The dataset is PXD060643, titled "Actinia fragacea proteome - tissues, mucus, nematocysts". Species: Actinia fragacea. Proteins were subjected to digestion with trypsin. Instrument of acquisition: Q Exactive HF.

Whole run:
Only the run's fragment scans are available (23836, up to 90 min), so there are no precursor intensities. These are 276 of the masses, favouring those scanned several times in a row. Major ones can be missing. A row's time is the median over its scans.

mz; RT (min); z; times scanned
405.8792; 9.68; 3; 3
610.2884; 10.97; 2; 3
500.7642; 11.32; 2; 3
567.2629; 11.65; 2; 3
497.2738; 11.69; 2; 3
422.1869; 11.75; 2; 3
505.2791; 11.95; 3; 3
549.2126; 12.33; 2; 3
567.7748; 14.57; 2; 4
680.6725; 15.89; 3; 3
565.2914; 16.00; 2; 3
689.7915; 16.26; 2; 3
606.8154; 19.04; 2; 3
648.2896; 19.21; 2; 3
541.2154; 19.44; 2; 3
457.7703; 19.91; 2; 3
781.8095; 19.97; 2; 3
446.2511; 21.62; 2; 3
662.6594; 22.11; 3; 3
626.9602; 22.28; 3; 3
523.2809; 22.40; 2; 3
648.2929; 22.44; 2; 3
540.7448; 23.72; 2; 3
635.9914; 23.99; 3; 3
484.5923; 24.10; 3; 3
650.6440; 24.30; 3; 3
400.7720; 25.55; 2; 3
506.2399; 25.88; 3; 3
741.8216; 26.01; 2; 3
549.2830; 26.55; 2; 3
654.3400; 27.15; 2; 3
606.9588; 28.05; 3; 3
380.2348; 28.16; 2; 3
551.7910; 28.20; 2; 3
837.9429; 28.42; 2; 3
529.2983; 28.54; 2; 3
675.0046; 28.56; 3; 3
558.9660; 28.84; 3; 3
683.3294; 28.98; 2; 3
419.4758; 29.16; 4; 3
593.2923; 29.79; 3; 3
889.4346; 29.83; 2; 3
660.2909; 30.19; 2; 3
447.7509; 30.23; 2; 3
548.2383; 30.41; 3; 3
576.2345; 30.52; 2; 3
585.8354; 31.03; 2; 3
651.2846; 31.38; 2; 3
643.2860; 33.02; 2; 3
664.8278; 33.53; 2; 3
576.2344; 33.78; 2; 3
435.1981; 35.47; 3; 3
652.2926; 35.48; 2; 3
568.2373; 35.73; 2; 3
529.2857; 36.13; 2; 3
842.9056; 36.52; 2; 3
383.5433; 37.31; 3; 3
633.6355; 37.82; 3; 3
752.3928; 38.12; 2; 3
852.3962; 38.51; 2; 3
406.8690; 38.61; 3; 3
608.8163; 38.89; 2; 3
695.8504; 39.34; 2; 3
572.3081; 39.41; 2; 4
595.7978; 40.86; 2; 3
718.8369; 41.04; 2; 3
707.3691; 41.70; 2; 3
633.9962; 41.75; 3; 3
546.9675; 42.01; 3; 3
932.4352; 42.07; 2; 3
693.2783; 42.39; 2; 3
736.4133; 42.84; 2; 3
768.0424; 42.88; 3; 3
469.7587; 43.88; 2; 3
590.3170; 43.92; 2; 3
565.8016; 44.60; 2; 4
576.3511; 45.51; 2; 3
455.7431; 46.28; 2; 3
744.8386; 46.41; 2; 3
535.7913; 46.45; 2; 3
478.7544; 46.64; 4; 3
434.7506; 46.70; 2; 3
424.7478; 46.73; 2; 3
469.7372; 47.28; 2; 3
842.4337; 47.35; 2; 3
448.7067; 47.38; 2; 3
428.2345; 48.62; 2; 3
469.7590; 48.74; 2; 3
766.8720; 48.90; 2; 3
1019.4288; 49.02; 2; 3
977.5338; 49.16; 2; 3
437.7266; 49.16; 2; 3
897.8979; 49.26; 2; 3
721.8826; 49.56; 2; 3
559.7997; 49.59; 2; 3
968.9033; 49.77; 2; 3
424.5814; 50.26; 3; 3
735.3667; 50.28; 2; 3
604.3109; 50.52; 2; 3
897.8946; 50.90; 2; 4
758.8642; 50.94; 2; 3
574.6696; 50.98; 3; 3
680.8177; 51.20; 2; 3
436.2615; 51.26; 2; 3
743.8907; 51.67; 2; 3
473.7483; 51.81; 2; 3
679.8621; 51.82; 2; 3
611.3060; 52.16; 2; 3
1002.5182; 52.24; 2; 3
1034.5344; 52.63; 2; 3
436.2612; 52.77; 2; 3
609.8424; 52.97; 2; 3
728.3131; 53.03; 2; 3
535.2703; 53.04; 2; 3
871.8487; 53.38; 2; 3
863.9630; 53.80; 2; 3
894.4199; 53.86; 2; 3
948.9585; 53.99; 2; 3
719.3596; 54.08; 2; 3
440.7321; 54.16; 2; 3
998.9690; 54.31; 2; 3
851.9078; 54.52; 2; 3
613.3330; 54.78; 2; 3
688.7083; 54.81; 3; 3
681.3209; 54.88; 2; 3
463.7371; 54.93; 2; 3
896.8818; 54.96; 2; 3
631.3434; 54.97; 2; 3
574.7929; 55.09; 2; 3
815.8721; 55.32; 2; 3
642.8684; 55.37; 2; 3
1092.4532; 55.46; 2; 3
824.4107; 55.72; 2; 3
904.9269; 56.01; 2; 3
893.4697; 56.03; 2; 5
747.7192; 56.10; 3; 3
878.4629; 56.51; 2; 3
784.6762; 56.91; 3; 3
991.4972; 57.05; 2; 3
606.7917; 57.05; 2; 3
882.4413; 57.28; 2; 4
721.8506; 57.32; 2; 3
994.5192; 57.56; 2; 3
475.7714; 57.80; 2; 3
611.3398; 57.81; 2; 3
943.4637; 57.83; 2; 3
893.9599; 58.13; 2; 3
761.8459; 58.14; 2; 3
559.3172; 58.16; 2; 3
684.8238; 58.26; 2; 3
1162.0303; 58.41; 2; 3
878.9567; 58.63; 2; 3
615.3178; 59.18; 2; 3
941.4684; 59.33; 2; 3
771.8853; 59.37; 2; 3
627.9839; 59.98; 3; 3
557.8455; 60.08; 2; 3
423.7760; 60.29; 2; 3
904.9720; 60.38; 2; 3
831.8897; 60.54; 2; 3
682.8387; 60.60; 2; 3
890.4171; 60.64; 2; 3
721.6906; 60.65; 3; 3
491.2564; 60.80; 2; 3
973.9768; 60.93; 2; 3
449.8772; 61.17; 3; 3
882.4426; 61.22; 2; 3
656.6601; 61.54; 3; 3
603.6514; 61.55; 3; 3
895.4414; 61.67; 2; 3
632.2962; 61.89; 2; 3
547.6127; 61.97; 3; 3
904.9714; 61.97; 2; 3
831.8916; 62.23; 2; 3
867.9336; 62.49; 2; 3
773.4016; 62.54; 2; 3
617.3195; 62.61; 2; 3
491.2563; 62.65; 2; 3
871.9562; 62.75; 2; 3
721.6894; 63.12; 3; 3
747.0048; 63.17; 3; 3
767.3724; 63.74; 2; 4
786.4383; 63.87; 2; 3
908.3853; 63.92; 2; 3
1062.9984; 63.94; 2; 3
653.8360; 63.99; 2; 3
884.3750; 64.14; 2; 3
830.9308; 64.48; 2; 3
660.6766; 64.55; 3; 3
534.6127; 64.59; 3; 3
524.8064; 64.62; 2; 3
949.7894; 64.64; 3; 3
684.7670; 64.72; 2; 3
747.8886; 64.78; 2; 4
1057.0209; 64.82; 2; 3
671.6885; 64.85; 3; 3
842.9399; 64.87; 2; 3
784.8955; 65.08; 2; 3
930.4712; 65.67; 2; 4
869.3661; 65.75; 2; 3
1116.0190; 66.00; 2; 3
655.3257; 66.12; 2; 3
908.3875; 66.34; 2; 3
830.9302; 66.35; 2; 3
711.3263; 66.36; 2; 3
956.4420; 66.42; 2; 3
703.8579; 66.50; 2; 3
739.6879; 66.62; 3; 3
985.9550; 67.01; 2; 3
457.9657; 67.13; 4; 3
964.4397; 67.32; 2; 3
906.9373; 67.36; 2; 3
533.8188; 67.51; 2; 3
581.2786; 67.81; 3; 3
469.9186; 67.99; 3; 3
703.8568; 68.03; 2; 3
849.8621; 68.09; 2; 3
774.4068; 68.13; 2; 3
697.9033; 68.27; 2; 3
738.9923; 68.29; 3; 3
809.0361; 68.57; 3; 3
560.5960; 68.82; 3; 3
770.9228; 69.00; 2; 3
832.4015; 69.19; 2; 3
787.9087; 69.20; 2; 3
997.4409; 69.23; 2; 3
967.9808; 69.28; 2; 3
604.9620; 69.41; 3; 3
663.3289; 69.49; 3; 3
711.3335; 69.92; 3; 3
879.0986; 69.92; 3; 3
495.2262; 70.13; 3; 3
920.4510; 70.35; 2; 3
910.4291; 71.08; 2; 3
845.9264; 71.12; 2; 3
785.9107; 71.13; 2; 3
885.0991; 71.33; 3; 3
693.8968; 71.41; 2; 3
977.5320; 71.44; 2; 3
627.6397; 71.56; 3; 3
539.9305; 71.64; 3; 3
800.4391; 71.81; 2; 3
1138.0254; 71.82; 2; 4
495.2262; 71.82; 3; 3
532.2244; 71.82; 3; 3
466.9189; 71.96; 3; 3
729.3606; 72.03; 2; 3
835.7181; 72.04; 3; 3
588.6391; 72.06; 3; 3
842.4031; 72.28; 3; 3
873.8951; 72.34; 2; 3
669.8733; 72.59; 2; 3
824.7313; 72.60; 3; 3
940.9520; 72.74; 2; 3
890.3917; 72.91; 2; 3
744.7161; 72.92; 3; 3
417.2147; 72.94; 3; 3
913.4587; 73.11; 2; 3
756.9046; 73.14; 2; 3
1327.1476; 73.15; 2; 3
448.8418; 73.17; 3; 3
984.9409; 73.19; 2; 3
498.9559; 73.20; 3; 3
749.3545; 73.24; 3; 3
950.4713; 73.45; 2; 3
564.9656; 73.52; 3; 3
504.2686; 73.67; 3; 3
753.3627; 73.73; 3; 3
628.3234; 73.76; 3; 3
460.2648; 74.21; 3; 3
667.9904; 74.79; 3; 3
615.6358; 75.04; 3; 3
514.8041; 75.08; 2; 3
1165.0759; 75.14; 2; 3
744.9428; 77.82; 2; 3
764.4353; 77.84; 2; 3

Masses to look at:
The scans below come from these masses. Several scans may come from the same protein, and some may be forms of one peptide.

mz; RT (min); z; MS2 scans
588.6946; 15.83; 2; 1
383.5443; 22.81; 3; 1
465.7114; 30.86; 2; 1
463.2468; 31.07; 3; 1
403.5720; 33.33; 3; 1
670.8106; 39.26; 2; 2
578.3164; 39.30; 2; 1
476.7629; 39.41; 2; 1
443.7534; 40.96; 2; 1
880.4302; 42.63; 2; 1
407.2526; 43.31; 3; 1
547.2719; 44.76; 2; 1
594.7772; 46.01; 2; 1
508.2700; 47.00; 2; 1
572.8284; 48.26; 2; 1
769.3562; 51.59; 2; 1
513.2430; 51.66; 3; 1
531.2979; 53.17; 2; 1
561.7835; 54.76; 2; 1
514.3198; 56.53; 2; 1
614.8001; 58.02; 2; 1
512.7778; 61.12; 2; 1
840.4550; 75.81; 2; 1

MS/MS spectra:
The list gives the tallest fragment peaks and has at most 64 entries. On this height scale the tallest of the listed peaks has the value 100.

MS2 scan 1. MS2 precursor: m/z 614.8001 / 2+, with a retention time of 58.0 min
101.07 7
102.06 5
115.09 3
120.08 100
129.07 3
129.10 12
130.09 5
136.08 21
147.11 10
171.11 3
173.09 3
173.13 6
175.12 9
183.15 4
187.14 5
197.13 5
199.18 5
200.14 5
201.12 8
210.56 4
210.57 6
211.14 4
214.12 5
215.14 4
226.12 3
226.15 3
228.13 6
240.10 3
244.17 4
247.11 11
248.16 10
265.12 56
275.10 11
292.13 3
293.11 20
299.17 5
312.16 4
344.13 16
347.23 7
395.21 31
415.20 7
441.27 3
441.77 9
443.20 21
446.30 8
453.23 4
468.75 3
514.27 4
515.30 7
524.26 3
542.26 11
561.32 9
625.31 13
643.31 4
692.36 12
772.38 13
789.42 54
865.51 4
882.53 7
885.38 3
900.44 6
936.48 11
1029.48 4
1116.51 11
Rank 1: EYFPMDVVTK
Posterior probability: 99%
Marked peaks: 147.11 = y1+, 248.16 = y2+, 347.23 = y3+, 446.30 = y4+, 561.32 = y5+, 692.36 = y6+, 789.42 = y7+, 395.21 = y7++, 936.48 = y8+, 468.75 = y8++, 293.11 = b2+, 129.10 = y1-H2O+, 130.09 = y1-NH3+, 275.10 = b2-H2O+, 102.06 = a1+, 265.12 = a2+, 173.13 = internal VT-CO, 201.12 = internal VT, 344.13 = internal PMD, 443.20 = internal PMDV, 542.26 = internal PMDVV, 643.31 = internal PMDVVT, 120.08 = imm. F, 136.08 = imm. Y

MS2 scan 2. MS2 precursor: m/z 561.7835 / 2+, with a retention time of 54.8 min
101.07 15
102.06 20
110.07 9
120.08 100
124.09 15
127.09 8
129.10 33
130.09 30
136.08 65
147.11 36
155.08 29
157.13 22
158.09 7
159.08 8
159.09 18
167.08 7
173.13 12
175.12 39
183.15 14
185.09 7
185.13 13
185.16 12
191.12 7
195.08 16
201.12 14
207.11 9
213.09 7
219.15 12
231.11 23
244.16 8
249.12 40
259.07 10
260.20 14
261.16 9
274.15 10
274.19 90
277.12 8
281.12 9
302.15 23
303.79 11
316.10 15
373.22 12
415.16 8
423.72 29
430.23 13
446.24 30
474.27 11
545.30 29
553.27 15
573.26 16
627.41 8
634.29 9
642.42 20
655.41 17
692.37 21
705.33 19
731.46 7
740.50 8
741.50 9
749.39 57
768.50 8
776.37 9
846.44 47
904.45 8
Rank 1: EFPGFVGDVR
Posterior probability: 99%
Marked peaks: 175.12 = y1+, 274.19 = y2+, 446.24 = y4+, 545.30 = y5+, 692.37 = y6+, 749.39 = y7+, 846.44 = y8+, 423.72 = y8++, 277.12 = b2+, 158.09 = y1-NH3+, 102.06 = a1+, 249.12 = a2+, 553.27 = prec-NH3++, 127.09 = internal PG-CO, 155.08 = internal PG, 302.15 = internal FPG, 573.26 = internal PGFVGD, 120.08 = imm. F
Likely interfering peptide: THGVSAINEAAC(+57.02)DIAR/3 at m/z 562.27, with 474.27 = y4+, 634.29 = y5+, 705.33 = y6+, 776.37 = y7+

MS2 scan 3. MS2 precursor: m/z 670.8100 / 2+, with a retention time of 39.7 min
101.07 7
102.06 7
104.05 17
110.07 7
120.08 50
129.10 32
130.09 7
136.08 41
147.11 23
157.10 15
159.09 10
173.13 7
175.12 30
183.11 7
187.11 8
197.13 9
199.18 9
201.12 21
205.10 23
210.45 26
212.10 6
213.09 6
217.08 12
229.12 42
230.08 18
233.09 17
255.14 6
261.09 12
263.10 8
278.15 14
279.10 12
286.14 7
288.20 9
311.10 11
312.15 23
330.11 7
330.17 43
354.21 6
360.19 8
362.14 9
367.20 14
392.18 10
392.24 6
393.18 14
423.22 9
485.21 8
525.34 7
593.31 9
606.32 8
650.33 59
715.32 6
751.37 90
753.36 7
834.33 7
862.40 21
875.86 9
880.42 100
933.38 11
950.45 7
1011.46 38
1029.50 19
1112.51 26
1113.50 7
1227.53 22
Rank 1: LDTMETGSSMIR
Posterior probability: 99%
Marked peaks: 175.12 = y1+, 288.20 = y2+, 593.31 = y5+, 650.33 = y6+, 751.37 = y7+, 880.42 = y8+, 1011.46 = y9+, 1112.51 = y10+, 1227.53 = y11+, 229.12 = b2+, 330.17 = b3+, 862.40 = y8-H2O+, 312.15 = b3-H2O+, 201.12 = a2+, 205.10 = internal TM-CO, 217.08 = internal DT, 233.09 = internal TM, 261.09 = internal ME, 362.14 = internal TME, 102.06 = imm. E, 104.05 = imm. M

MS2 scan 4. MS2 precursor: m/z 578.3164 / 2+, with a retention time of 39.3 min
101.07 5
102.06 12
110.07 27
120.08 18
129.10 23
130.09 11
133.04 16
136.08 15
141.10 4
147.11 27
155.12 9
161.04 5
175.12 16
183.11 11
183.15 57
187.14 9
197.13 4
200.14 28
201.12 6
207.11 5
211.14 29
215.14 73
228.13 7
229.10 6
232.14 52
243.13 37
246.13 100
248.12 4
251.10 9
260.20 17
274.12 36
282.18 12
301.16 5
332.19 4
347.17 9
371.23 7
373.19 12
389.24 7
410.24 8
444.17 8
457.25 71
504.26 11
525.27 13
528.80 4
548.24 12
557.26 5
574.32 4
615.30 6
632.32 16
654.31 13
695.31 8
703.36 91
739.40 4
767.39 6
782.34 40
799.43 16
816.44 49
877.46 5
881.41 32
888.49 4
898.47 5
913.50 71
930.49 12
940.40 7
Rank 1: LEPLAQDELK
Posterior probability: 99%
Marked peaks: 147.11 = y1+, 260.20 = y2+, 389.24 = y3+, 504.26 = y4+, 632.32 = y5+, 703.36 = y6+, 816.44 = y7+, 913.50 = y8+, 457.25 = y8++, 243.13 = b2+, 767.39 = b7+, 129.10 = y1-H2O+, 130.09 = y1-NH3+, 371.23 = y3-H2O+, 615.30 = y5-NH3+, 215.14 = a2+, 739.40 = a7+, 183.15 = internal PL-CO, 211.14 = internal PL, 282.18 = internal PLA, 410.24 = internal PLAQ, 444.17 = internal AQDE, 525.27 = internal PLAQD, 654.31 = internal PLAQDE, 101.07 = imm. Q, 102.06 = imm. E

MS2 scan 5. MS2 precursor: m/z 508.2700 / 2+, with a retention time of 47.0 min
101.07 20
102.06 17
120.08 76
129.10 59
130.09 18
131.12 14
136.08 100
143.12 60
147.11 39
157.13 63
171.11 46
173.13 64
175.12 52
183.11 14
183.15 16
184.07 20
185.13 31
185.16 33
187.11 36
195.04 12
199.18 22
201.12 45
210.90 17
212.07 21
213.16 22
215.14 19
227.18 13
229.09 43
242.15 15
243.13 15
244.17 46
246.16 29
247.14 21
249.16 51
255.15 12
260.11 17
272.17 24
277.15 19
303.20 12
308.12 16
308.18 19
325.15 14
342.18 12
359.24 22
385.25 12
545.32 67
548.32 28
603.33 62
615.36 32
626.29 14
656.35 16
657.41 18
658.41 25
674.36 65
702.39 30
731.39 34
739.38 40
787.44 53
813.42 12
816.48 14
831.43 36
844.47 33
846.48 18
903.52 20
Rank 1: NNLEWLAR
Posterior probability: 99%
Marked peaks: 175.12 = y1+, 246.16 = y2+, 359.24 = y3+, 545.32 = y4+, 674.36 = y5+, 787.44 = y6+, 229.09 = b2+, 342.18 = b3+, 656.35 = y5-H2O+, 212.07 = b2-NH3+, 325.15 = b3-NH3+, 102.06 = imm. E

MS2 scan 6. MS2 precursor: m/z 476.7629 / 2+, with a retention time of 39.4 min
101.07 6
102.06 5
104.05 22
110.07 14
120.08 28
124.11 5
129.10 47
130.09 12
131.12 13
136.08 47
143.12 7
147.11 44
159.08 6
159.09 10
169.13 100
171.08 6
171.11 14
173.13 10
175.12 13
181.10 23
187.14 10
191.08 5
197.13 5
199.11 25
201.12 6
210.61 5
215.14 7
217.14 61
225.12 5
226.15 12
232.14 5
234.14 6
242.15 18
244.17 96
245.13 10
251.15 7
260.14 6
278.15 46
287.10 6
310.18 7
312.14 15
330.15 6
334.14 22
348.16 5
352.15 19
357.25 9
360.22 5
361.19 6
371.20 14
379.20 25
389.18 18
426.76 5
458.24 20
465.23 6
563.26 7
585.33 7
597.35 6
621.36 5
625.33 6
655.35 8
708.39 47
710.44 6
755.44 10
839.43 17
Rank 1: LMSTYLPK
Posterior probability: 99%
Marked peaks: 147.11 = y1+, 244.17 = y2+, 357.25 = y3+, 621.36 = y5+, 708.39 = y6+, 839.43 = y7+, 245.13 = b2+, 129.10 = y1-H2O+, 130.09 = y1-NH3+, 226.15 = y2-H2O+, 217.14 = a2+, 334.14 = internal STY-H2O, 352.15 = internal STY, 465.23 = internal STYL, 104.05 = imm. M, 136.08 = imm. Y

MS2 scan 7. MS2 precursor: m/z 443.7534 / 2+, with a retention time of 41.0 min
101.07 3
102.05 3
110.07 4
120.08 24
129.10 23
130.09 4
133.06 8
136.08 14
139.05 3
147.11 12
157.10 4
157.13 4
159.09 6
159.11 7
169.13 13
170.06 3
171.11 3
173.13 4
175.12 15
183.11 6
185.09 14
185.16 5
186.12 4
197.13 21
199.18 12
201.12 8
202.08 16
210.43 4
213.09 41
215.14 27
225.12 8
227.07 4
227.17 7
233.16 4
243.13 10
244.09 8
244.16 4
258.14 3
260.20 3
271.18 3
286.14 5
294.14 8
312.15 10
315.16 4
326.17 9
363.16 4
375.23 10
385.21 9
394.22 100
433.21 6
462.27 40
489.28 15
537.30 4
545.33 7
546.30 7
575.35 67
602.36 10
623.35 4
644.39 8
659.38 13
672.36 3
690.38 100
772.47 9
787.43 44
Rank 1: VPDLSSLR
Posterior probability: 99%
Marked peaks: 175.12 = y1+, 375.23 = y3+, 462.27 = y4+, 575.35 = y5+, 690.38 = y6+, 787.43 = y7+, 394.22 = y7++, 197.13 = b2+, 312.15 = b3+, 271.18 = y2-NH3+, 672.36 = y6-H2O+, 385.21 = y7-H2O++, 294.14 = b3-H2O+, 169.13 = a2+, 173.13 = internal LS-CO, 183.11 = internal LS-H2O, 185.09 = internal PD-CO, 201.12 = internal LS, 213.09 = internal PD, 326.17 = internal PDL

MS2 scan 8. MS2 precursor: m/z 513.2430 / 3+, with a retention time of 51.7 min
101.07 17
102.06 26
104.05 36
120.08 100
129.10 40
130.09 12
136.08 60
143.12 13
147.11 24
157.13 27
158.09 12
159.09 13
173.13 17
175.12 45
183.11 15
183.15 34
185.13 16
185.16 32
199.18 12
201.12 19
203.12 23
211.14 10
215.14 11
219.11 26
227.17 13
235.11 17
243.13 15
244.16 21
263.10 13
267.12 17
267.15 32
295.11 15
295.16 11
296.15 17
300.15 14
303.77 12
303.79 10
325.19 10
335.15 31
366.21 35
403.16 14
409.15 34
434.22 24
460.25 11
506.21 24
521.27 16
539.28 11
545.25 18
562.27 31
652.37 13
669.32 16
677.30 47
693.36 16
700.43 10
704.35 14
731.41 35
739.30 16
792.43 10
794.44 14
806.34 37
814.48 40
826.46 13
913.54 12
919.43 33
Rank 1: MYNPILEDQVC(+57.02)R
Posterior probability: 99%
Marked peaks: 175.12 = y1+, 335.15 = y2+, 434.22 = y3+, 562.27 = y4+, 677.30 = y5+, 806.34 = y6+, 919.43 = y7+, 295.11 = b2+, 409.15 = b3+, 506.21 = b4+, 158.09 = y1-NH3+, 545.25 = y4-NH3+, 267.12 = a2+, 325.19 = internal NPI, 101.07 = imm. Q, 102.06 = imm. E, 104.05 = imm. M, 136.08 = imm. Y

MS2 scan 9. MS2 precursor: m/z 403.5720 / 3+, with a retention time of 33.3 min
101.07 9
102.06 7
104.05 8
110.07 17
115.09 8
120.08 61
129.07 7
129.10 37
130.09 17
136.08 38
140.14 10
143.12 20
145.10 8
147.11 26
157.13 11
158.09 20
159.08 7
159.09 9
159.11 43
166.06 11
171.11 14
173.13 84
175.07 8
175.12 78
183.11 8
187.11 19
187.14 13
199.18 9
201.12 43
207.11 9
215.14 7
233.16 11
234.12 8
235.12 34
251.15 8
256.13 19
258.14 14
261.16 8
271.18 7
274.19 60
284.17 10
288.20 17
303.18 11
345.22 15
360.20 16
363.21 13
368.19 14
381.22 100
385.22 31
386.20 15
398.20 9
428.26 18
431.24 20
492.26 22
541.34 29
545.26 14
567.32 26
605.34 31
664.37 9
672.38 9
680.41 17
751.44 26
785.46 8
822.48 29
Rank 1: LSSVAALSVPHK
Posterior probability: 99%
Marked peaks: 147.11 = y1+, 284.17 = y2+, 381.22 = y3+, 567.32 = y5+, 680.41 = y6+, 751.44 = y7+, 822.48 = y8+, 201.12 = b2+, 129.10 = y1-H2O+, 130.09 = y1-NH3+, 363.21 = y3-H2O+, 183.11 = b2-H2O+, 173.13 = a2+, 258.14 = internal SVA, 110.07 = imm. H

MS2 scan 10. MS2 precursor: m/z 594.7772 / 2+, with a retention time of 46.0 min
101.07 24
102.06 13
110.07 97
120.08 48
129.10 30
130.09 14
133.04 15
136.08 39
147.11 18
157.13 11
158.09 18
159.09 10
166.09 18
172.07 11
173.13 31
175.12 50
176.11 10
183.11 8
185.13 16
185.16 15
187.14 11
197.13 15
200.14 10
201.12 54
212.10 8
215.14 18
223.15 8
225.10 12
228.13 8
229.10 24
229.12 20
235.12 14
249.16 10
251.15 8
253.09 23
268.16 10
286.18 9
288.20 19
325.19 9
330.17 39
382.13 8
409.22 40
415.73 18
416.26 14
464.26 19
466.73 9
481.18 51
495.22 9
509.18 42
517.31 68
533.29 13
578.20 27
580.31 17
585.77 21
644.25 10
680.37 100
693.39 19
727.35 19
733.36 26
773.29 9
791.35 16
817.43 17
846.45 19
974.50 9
Rank 1: C(+39.99)IDHYTQLR
Posterior probability: 75%
Marked peaks: 175.12 = y1+, 288.20 = y2+, 416.26 = y3+, 517.31 = y4+, 680.37 = y5+, 817.43 = y6+, 409.22 = y6++, 466.73 = y7++, 509.18 = b4+, 773.29 = b6+, 158.09 = y1-NH3+, 229.10 = a2+, 481.18 = a4+, 585.77 = prec-H2O++, 101.07 = imm. Q, 110.07 = imm. H, 136.08 = imm. Y

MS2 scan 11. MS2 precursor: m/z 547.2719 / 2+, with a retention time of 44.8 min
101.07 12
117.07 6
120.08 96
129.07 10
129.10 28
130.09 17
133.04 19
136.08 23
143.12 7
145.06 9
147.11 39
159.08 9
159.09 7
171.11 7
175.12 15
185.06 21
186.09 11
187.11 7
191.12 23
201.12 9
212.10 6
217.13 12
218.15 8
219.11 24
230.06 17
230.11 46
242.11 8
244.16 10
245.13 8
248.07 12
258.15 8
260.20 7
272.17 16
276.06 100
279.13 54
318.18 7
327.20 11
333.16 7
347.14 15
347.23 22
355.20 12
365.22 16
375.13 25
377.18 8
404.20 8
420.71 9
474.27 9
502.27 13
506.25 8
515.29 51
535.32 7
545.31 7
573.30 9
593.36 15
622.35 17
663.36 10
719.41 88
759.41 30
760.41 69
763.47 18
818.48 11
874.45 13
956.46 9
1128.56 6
Rank 1: C(+57.02)DVPSGLFAK
Posterior probability: 99%
Marked peaks: 147.11 = y1+, 218.15 = y2+, 365.22 = y3+, 535.32 = y5+, 622.35 = y6+, 719.41 = y7+, 818.48 = y8+, 276.06 = b2+, 375.13 = b3+, 129.10 = y1-H2O+, 130.09 = y1-NH3+, 201.12 = y2-NH3+, 133.04 = a1+, 248.07 = a2+, 347.14 = a3+, 242.11 = internal PSG, 318.18 = internal GLF, 355.20 = internal PSGL, 502.27 = internal PSGLF, 573.30 = internal PSGLFA, 120.08 = imm. F

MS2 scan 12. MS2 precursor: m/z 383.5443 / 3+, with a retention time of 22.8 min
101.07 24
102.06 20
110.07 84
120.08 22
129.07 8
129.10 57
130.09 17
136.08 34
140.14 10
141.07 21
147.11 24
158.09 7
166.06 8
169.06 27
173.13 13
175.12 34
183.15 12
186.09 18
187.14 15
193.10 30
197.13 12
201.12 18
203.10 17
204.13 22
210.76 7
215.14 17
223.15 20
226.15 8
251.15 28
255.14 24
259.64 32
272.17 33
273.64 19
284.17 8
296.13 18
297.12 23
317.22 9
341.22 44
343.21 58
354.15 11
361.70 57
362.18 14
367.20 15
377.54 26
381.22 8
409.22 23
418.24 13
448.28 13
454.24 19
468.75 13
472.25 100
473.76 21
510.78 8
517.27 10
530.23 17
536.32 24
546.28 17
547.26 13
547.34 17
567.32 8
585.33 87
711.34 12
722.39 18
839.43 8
Rank 1: QGQLHIEAPR
Posterior probability: 99%
Marked peaks: 175.12 = y1+, 272.17 = y2+, 343.21 = y3+, 472.25 = y4+, 585.33 = y5+, 722.39 = y6+, 361.70 = y6++, 418.24 = y7++, 510.78 = y9++, 186.09 = b2+, 255.14 = y2-NH3+, 454.24 = y4-H2O+, 567.32 = y5-H2O+, 284.17 = y5-H2O++, 473.76 = y8-NH3++, 169.06 = b2-NH3+, 296.13 = b3-H2O+, 297.12 = b3-NH3+, 409.22 = b4-H2O+, 546.28 = b5-H2O+, 547.26 = b5-NH3+, 273.64 = b5-H2O++, 101.07 = a1+, 158.09 = a2+, 377.54 = prec-H2O+++, 223.15 = internal LH-CO, 251.15 = internal LH, 102.06 = imm. E, 110.07 = imm. H

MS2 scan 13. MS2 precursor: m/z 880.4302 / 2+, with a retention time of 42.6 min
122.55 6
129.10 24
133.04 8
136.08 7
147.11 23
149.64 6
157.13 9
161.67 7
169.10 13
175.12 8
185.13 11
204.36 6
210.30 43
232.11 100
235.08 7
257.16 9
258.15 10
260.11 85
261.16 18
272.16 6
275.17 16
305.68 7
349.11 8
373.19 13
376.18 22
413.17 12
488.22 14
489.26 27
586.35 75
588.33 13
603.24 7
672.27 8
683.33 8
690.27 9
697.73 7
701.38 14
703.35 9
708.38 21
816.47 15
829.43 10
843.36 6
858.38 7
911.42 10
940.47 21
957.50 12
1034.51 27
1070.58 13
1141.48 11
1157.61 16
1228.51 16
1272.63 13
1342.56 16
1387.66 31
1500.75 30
Rank 1: C(+57.02)VIDDSIQQDPTIQK
Posterior probability: 99%
Marked peaks: 147.11 = y1+, 275.17 = y2+, 586.35 = y5+, 701.38 = y6+, 829.43 = y7+, 957.50 = y8+, 1070.58 = y9+, 1157.61 = y10+, 1272.63 = y11+, 1387.66 = y12+, 1500.75 = y13+, 260.11 = b2+, 373.19 = b3+, 488.22 = b4+, 603.24 = b5+, 690.27 = b6+, 129.10 = y1-H2O+, 257.16 = y2-H2O+, 258.15 = y2-NH3+, 940.47 = y8-NH3+, 672.27 = b6-H2O+, 133.04 = a1+, 232.11 = a2+

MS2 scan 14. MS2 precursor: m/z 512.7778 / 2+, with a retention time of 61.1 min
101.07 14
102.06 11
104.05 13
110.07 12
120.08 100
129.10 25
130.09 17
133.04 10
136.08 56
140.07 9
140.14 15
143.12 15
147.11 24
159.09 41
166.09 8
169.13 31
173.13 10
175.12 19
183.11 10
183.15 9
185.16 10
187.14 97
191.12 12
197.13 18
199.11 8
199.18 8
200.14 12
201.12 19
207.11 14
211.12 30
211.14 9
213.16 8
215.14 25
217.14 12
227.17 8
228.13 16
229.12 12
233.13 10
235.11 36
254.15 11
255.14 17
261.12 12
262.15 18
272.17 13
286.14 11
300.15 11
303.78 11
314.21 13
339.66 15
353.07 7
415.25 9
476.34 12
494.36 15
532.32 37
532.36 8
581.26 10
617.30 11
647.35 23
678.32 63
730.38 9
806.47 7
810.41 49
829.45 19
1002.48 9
Rank 1: TLYDFIPR
Posterior probability: 98%
Marked peaks: 175.12 = y1+, 272.17 = y2+, 532.32 = y4+, 647.35 = y5+, 810.41 = y6+, 215.14 = b2+, 255.14 = y2-NH3+, 197.13 = b2-H2O+, 187.14 = a2+, 120.08 = imm. F, 136.08 = imm. Y

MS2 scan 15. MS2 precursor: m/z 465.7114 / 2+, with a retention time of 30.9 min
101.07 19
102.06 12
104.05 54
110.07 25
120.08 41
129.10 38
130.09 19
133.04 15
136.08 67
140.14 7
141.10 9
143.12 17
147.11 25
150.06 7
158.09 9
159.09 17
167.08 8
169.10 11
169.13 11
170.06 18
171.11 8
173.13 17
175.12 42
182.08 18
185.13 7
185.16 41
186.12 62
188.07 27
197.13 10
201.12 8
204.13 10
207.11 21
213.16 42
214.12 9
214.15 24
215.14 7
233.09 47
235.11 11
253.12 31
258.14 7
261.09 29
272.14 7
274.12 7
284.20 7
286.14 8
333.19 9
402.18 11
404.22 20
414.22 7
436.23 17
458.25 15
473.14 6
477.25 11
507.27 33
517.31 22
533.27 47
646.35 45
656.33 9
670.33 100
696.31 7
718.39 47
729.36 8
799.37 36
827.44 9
Rank 1: MEYAFNR
Posterior probability: 99%
Marked peaks: 175.12 = y1+, 436.23 = y3+, 507.27 = y4+, 670.33 = y5+, 799.37 = y6+, 261.09 = b2+, 158.09 = y1-NH3+, 272.14 = y2-NH3+, 233.09 = a2+, 102.06 = imm. E, 104.05 = imm. M, 120.08 = imm. F, 136.08 = imm. Y

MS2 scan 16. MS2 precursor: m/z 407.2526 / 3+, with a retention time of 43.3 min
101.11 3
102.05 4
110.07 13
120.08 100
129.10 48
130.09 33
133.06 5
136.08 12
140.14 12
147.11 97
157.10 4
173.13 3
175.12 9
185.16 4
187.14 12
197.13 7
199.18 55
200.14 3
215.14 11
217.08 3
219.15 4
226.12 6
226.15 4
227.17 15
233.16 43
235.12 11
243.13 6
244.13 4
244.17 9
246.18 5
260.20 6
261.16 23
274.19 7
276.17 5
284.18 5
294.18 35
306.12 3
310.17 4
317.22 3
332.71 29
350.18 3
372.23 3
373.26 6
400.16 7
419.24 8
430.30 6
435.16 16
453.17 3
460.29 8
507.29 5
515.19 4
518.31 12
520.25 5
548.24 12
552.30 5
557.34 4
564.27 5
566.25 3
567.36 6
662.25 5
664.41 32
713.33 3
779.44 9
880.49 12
Rank 1: LIITDPHIAVK
Posterior probability: 99%
Marked peaks: 147.11 = y1+, 246.18 = y2+, 317.22 = y3+, 430.30 = y4+, 567.36 = y5+, 284.18 = y5++, 664.41 = y6+, 332.71 = y6++, 779.44 = y7+, 880.49 = y8+, 227.17 = b2+, 129.10 = y1-H2O+, 130.09 = y1-NH3+, 199.18 = a2+, 419.24 = internal PHIA, 518.31 = internal PHIAV, 101.11 = imm. K, 110.07 = imm. H

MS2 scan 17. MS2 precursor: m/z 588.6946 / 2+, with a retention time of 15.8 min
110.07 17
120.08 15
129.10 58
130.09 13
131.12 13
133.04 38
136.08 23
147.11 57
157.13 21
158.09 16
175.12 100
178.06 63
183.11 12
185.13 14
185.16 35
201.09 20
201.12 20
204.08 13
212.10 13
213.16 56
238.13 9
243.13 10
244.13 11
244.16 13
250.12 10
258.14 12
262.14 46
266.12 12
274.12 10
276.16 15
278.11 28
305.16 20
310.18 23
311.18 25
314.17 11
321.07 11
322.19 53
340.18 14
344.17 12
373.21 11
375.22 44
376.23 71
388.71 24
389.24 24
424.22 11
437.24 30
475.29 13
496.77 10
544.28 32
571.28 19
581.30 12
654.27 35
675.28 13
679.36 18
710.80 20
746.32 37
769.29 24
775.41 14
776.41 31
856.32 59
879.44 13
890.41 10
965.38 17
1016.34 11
Rank 1: C(+57.02)C(+57.02)SDGC(+57.02)DFR
Posterior probability: 99%
Marked peaks: 175.12 = y1+, 322.19 = y2+, 654.27 = y5+, 769.29 = y6+, 856.32 = y7+, 1016.34 = y8+, 321.07 = b2+, 158.09 = y1-NH3+, 305.16 = y2-NH3+, 133.04 = a1+, 120.08 = imm. F

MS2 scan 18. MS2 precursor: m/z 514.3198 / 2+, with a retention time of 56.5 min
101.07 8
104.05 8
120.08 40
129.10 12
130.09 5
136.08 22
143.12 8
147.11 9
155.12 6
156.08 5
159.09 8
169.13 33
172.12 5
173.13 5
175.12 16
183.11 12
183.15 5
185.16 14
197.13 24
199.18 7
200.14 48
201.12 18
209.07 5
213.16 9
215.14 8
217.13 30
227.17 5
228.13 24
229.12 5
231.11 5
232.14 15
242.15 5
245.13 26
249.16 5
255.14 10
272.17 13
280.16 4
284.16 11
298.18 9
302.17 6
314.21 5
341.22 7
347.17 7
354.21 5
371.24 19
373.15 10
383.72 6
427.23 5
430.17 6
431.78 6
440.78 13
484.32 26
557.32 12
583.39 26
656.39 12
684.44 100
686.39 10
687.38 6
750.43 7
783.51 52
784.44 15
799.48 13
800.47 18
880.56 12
Rank 1: FPVTVIVPR
Posterior probability: 99%
Marked peaks: 175.12 = y1+, 272.17 = y2+, 371.24 = y3+, 484.32 = y4+, 583.39 = y5+, 684.44 = y6+, 783.51 = y7+, 880.56 = y8+, 440.78 = y8++, 245.13 = b2+, 255.14 = y2-NH3+, 354.21 = y3-NH3+, 431.78 = y8-H2O++, 427.23 = b4-H2O+, 217.13 = a2+, 169.13 = internal PV-CO, 173.13 = internal VT-CO, 183.11 = internal VT-H2O, 185.16 = internal VI-CO, 197.13 = internal PV, 201.12 = internal VT, 213.16 = internal VI, 280.16 = internal PVT-H2O, 298.18 = internal PVT, 314.21 = internal TVI, 120.08 = imm. F

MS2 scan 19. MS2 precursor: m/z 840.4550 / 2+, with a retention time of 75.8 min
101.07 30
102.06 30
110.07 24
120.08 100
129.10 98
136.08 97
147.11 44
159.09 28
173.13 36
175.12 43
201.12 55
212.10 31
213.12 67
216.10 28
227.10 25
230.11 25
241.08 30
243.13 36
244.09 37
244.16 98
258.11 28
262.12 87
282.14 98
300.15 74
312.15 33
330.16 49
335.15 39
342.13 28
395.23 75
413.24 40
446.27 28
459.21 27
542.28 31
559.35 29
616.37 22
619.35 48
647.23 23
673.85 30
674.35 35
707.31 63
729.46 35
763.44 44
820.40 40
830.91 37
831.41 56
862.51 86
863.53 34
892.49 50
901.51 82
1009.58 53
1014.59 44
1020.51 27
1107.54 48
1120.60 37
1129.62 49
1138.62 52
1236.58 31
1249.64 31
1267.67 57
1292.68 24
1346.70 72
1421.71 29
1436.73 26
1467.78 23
Rank 1: (+42.01)-AVSLEEFPTHGLLPK
Posterior probability: 99%
Marked peaks: 147.11 = y1+, 244.16 = y2+, 862.51 = y8+, 1009.58 = y9+, 1138.62 = y10+, 1267.67 = y11+, 1467.78 = y13+, 213.12 = b2+, 300.15 = b3+, 413.24 = b4+, 542.28 = b5+, 1436.73 = b13+, 129.10 = y1-H2O+, 282.14 = b3-H2O+, 395.23 = b4-H2O+, 312.15 = internal SLE-H2O, 330.16 = internal SLE, 459.21 = internal SLEE, 619.35 = internal PTHGLL, 102.06 = imm. E, 110.07 = imm. H, 120.08 = imm. F

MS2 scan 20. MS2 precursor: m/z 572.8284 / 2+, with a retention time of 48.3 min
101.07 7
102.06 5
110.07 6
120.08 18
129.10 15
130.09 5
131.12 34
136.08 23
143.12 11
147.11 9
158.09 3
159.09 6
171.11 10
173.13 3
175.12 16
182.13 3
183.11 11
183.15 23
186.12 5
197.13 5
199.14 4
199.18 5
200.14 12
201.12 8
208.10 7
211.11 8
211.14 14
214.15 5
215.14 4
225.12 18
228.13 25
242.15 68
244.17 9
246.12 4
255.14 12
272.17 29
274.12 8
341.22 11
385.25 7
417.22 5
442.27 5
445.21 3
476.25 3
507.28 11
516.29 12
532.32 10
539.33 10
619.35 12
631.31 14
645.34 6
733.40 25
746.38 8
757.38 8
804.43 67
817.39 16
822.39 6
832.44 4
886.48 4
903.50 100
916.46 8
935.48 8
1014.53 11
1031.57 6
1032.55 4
Rank 1: IQVANSFIPR
Posterior probability: 99%
Marked peaks: 175.12 = y1+, 272.17 = y2+, 385.25 = y3+, 532.32 = y4+, 619.35 = y5+, 733.40 = y6+, 804.43 = y7+, 903.50 = y8+, 1031.57 = y9+, 516.29 = y9++, 242.15 = b2+, 341.22 = b3+, 158.09 = y1-NH3+, 255.14 = y2-NH3+, 886.48 = y8-NH3+, 1014.53 = y9-NH3+, 507.28 = y9-H2O++, 225.12 = b2-NH3+, 214.15 = a2+, 143.12 = internal VA-CO, 171.11 = internal VA, 183.15 = internal IP-CO, 200.14 = internal QV-CO, 211.14 = internal IP, 228.13 = internal QV, 101.07 = imm. Q, 120.08 = imm. F

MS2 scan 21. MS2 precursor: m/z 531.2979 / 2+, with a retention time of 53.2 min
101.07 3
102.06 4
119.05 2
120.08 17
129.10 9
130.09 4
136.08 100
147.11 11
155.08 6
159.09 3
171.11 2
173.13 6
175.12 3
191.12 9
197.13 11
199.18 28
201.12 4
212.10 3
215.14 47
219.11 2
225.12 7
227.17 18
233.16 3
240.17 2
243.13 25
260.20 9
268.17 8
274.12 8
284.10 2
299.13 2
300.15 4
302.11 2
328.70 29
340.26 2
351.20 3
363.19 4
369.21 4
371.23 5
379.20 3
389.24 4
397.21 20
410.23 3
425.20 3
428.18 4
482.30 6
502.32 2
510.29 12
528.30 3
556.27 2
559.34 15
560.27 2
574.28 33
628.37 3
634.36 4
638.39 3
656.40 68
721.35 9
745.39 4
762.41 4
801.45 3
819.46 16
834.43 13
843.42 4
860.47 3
Rank 1: ELYPGLELK
Posterior probability: 99%
Marked peaks: 147.11 = y1+, 260.20 = y2+, 389.24 = y3+, 502.32 = y4+, 559.34 = y5+, 656.40 = y6+, 328.70 = y6++, 819.46 = y7+, 410.23 = y7++, 243.13 = b2+, 560.27 = b5+, 129.10 = y1-H2O+, 130.09 = y1-NH3+, 371.23 = y3-H2O+, 638.39 = y6-H2O+, 801.45 = y7-H2O+, 225.12 = b2-H2O+, 102.06 = a1+, 215.14 = a2+, 155.08 = internal PG, 171.11 = internal GL, 268.17 = internal PGL, 300.15 = internal GLE, 397.21 = internal PGLE, 510.29 = internal PGLEL, 136.08 = imm. Y

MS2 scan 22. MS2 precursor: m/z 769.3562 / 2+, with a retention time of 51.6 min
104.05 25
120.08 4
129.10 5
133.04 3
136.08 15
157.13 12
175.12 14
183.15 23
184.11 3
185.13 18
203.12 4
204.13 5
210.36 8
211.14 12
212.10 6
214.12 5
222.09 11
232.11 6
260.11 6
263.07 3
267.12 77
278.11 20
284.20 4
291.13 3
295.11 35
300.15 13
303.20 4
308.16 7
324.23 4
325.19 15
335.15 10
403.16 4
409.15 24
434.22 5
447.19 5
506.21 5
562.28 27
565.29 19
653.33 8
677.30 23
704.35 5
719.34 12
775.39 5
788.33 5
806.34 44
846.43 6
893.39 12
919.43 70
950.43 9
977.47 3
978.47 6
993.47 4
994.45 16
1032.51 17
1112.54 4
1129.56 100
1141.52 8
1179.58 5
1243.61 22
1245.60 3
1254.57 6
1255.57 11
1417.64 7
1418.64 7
Same neutral mass as scan 8, in a different charge state and at about the same time. Shared peaks include that scan's b4+, y1+, y2+, y3+, y4+, y5+, y6+ and y7+.
Rank 1: MYNPILEDQVC(+57.02)R
Posterior probability: 90%
Marked peaks: 175.12 = y1+, 335.15 = y2+, 434.22 = y3+, 562.28 = y4+, 677.30 = y5+, 806.34 = y6+, 919.43 = y7+, 1032.51 = y8+, 1129.56 = y9+, 565.29 = y9++, 1243.61 = y10+, 295.11 = b2+, 409.15 = b3+, 506.21 = b4+, 788.33 = y6-H2O+, 1112.54 = y9-NH3+, 267.12 = a2+, 183.15 = internal PI-CO, 184.11 = internal NP-CO, 211.14 = internal PI, 212.10 = internal NP, 232.11 = internal VC(+57.02)-CO, 260.11 = internal VC(+57.02), 278.11 = internal YN, 324.23 = internal PIL, 325.19 = internal NPI, 104.05 = imm. M, 133.04 = imm. C(cam), 136.08 = imm. Y

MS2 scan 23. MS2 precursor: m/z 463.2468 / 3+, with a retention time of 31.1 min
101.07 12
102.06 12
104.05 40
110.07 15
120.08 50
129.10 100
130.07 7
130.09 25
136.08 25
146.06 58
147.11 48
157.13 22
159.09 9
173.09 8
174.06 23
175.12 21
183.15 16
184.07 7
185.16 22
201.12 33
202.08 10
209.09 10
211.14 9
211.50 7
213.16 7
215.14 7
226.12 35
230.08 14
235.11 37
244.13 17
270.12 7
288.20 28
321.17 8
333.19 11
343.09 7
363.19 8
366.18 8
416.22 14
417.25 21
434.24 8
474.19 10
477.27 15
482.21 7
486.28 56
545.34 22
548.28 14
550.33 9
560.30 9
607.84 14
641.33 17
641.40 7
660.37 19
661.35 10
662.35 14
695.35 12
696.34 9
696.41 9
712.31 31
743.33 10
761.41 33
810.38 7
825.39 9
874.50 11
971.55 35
Rank 1: (+42.01)-MDKPLTDKEIR
Posterior probability: 99%
Marked peaks: 175.12 = y1+, 288.20 = y2+, 417.25 = y3+, 545.34 = y4+, 660.37 = y5+, 761.41 = y6+, 874.50 = y7+, 971.55 = y8+, 486.28 = y8++, 550.33 = y9++, 607.84 = y10++, 174.06 = b1+, 209.09 = b3++, 477.27 = y8-H2O++, 146.06 = a1+, 102.06 = imm. E, 104.05 = imm. M

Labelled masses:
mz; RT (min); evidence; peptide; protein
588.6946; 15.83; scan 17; C(+57.02)C(+57.02)SDGC(+57.02)DFR; Uncharacterized protein LOC116308182 (A0A6P8J442)
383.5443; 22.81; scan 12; QGQLHIEAPR; Heat shock protein homolog (A0A6P8ISI5)
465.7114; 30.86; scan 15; MEYAFNR; Thimet oligopeptidase-like (A0A6P8HZ08)
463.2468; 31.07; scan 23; (+42.01)-MDKPLTDKEIR; Myosin-2 essential light chain-like (A0A6P8IXX1)
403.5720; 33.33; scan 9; LSSVAALSVPHK; Steroid 21-hydroxylase (A0A6P8IWE2)
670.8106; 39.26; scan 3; LDTMETGSSMIR; Tripeptidyl-peptidase 2 (A0A6P8HGB2)
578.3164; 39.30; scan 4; LEPLAQDELK; Thimet oligopeptidase-like (A0A6P8HZ08)
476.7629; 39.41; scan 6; LMSTYLPK; 26S proteasome non-ATPase regulatory subunit 1 (A0A6P8I2Z3)
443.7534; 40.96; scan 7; VPDLSSLR; Vitellogenin-1-like isoform X1 (A0A6P8HU09)
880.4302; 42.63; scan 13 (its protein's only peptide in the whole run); C(+57.02)VIDDSIQQDPTIQK; Eukaryotic translation initiation factor 3 subunit K (A0A6P8HDM7) (rests on one peptide)
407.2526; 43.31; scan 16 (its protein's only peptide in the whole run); LIITDPHIAVK; Cytochrome P450 monooxygenase aclC-like (A0A6P8IG09) (rests on one peptide)
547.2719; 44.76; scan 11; C(+57.02)DVPSGLFAK; Uncharacterized protein LOC116307512 (A0A6P8J9Z6)
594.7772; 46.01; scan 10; C(+39.99)IDHYTQLR (uncertain); 26S proteasome non-ATPase regulatory subunit 1 (A0A6P8I2Z3), if the peptide is right
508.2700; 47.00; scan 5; NNLEWLAR; 26S proteasome non-ATPase regulatory subunit 1 (A0A6P8I2Z3)
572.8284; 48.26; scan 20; IQVANSFIPR; Vitellogenin-1-like isoform X1 (A0A6P8HU09)
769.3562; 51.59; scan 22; MYNPILEDQVC(+57.02)R; Steroid 21-hydroxylase (A0A6P8IWE2)
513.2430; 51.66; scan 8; MYNPILEDQVC(+57.02)R; Steroid 21-hydroxylase (A0A6P8IWE2)
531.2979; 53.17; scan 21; ELYPGLELK; Uncharacterized protein LOC116308182 (A0A6P8J442)
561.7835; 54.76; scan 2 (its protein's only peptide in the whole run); EFPGFVGDVR; Alanine--glyoxylate aminotransferase 2, mitochondrial (A0A6P8J3S5) (rests on one peptide)
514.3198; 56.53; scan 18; FPVTVIVPR; Tripeptidyl-peptidase 2 (A0A6P8HGB2)
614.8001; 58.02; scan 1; EYFPMDVVTK; Thimet oligopeptidase-like (A0A6P8HZ08)
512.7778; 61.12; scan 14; TLYDFIPR; Phosphatidylinositol 3-kinase regulatory subunit alpha-like (A0A6P8J8X6)
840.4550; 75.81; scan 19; (+42.01)-AVSLEEFPTHGLLPK; Tripeptidyl-peptidase 2 (A0A6P8HGB2)

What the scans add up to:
- Scans 1, 4 and 15: 3 peptides of Thimet oligopeptidase-like (LOC116297513, A0A6P8HZ08, Actinia tenebrosa). These scans cover residues 226-232, 288-297 and 344-353 of its 665 residues.
- Scans 3, 18 and 19: 3 peptides of Tripeptidyl-peptidase 2 (LOC116291795, A0A6P8HGB2, Actinia tenebrosa). These scans cover residues 2-16, 301-312 and 630-638 of its 1247 residues.
- Scans 5 and 6: 2 peptides of 26S proteasome non-ATPase regulatory subunit 1 (LOC116295565, A0A6P8I2Z3, Actinia tenebrosa). These scans cover residues 401-408 and 435-442 of its 1023 residues. Scan 10 may belong here too.
- Scans 7 and 20: 2 peptides of Vitellogenin-1-like isoform X1 (LOC116292966, A0A6P8HU09, Actinia tenebrosa). These scans cover residues 686-695 and 1057-1064 of its 1458 residues.
- Scans 8, 9 and 22: 2 peptides of Steroid 21-hydroxylase (LOC116305619, A0A6P8IWE2, Actinia tenebrosa). These scans cover residues 138-149 and 361-372 of its 496 residues.
- Scans 17 and 21: 2 peptides of Uncharacterized protein LOC116308182 (LOC116308182, A0A6P8J442, Actinia tenebrosa). These scans cover residues 137-145 and 189-197 of its 597 residues.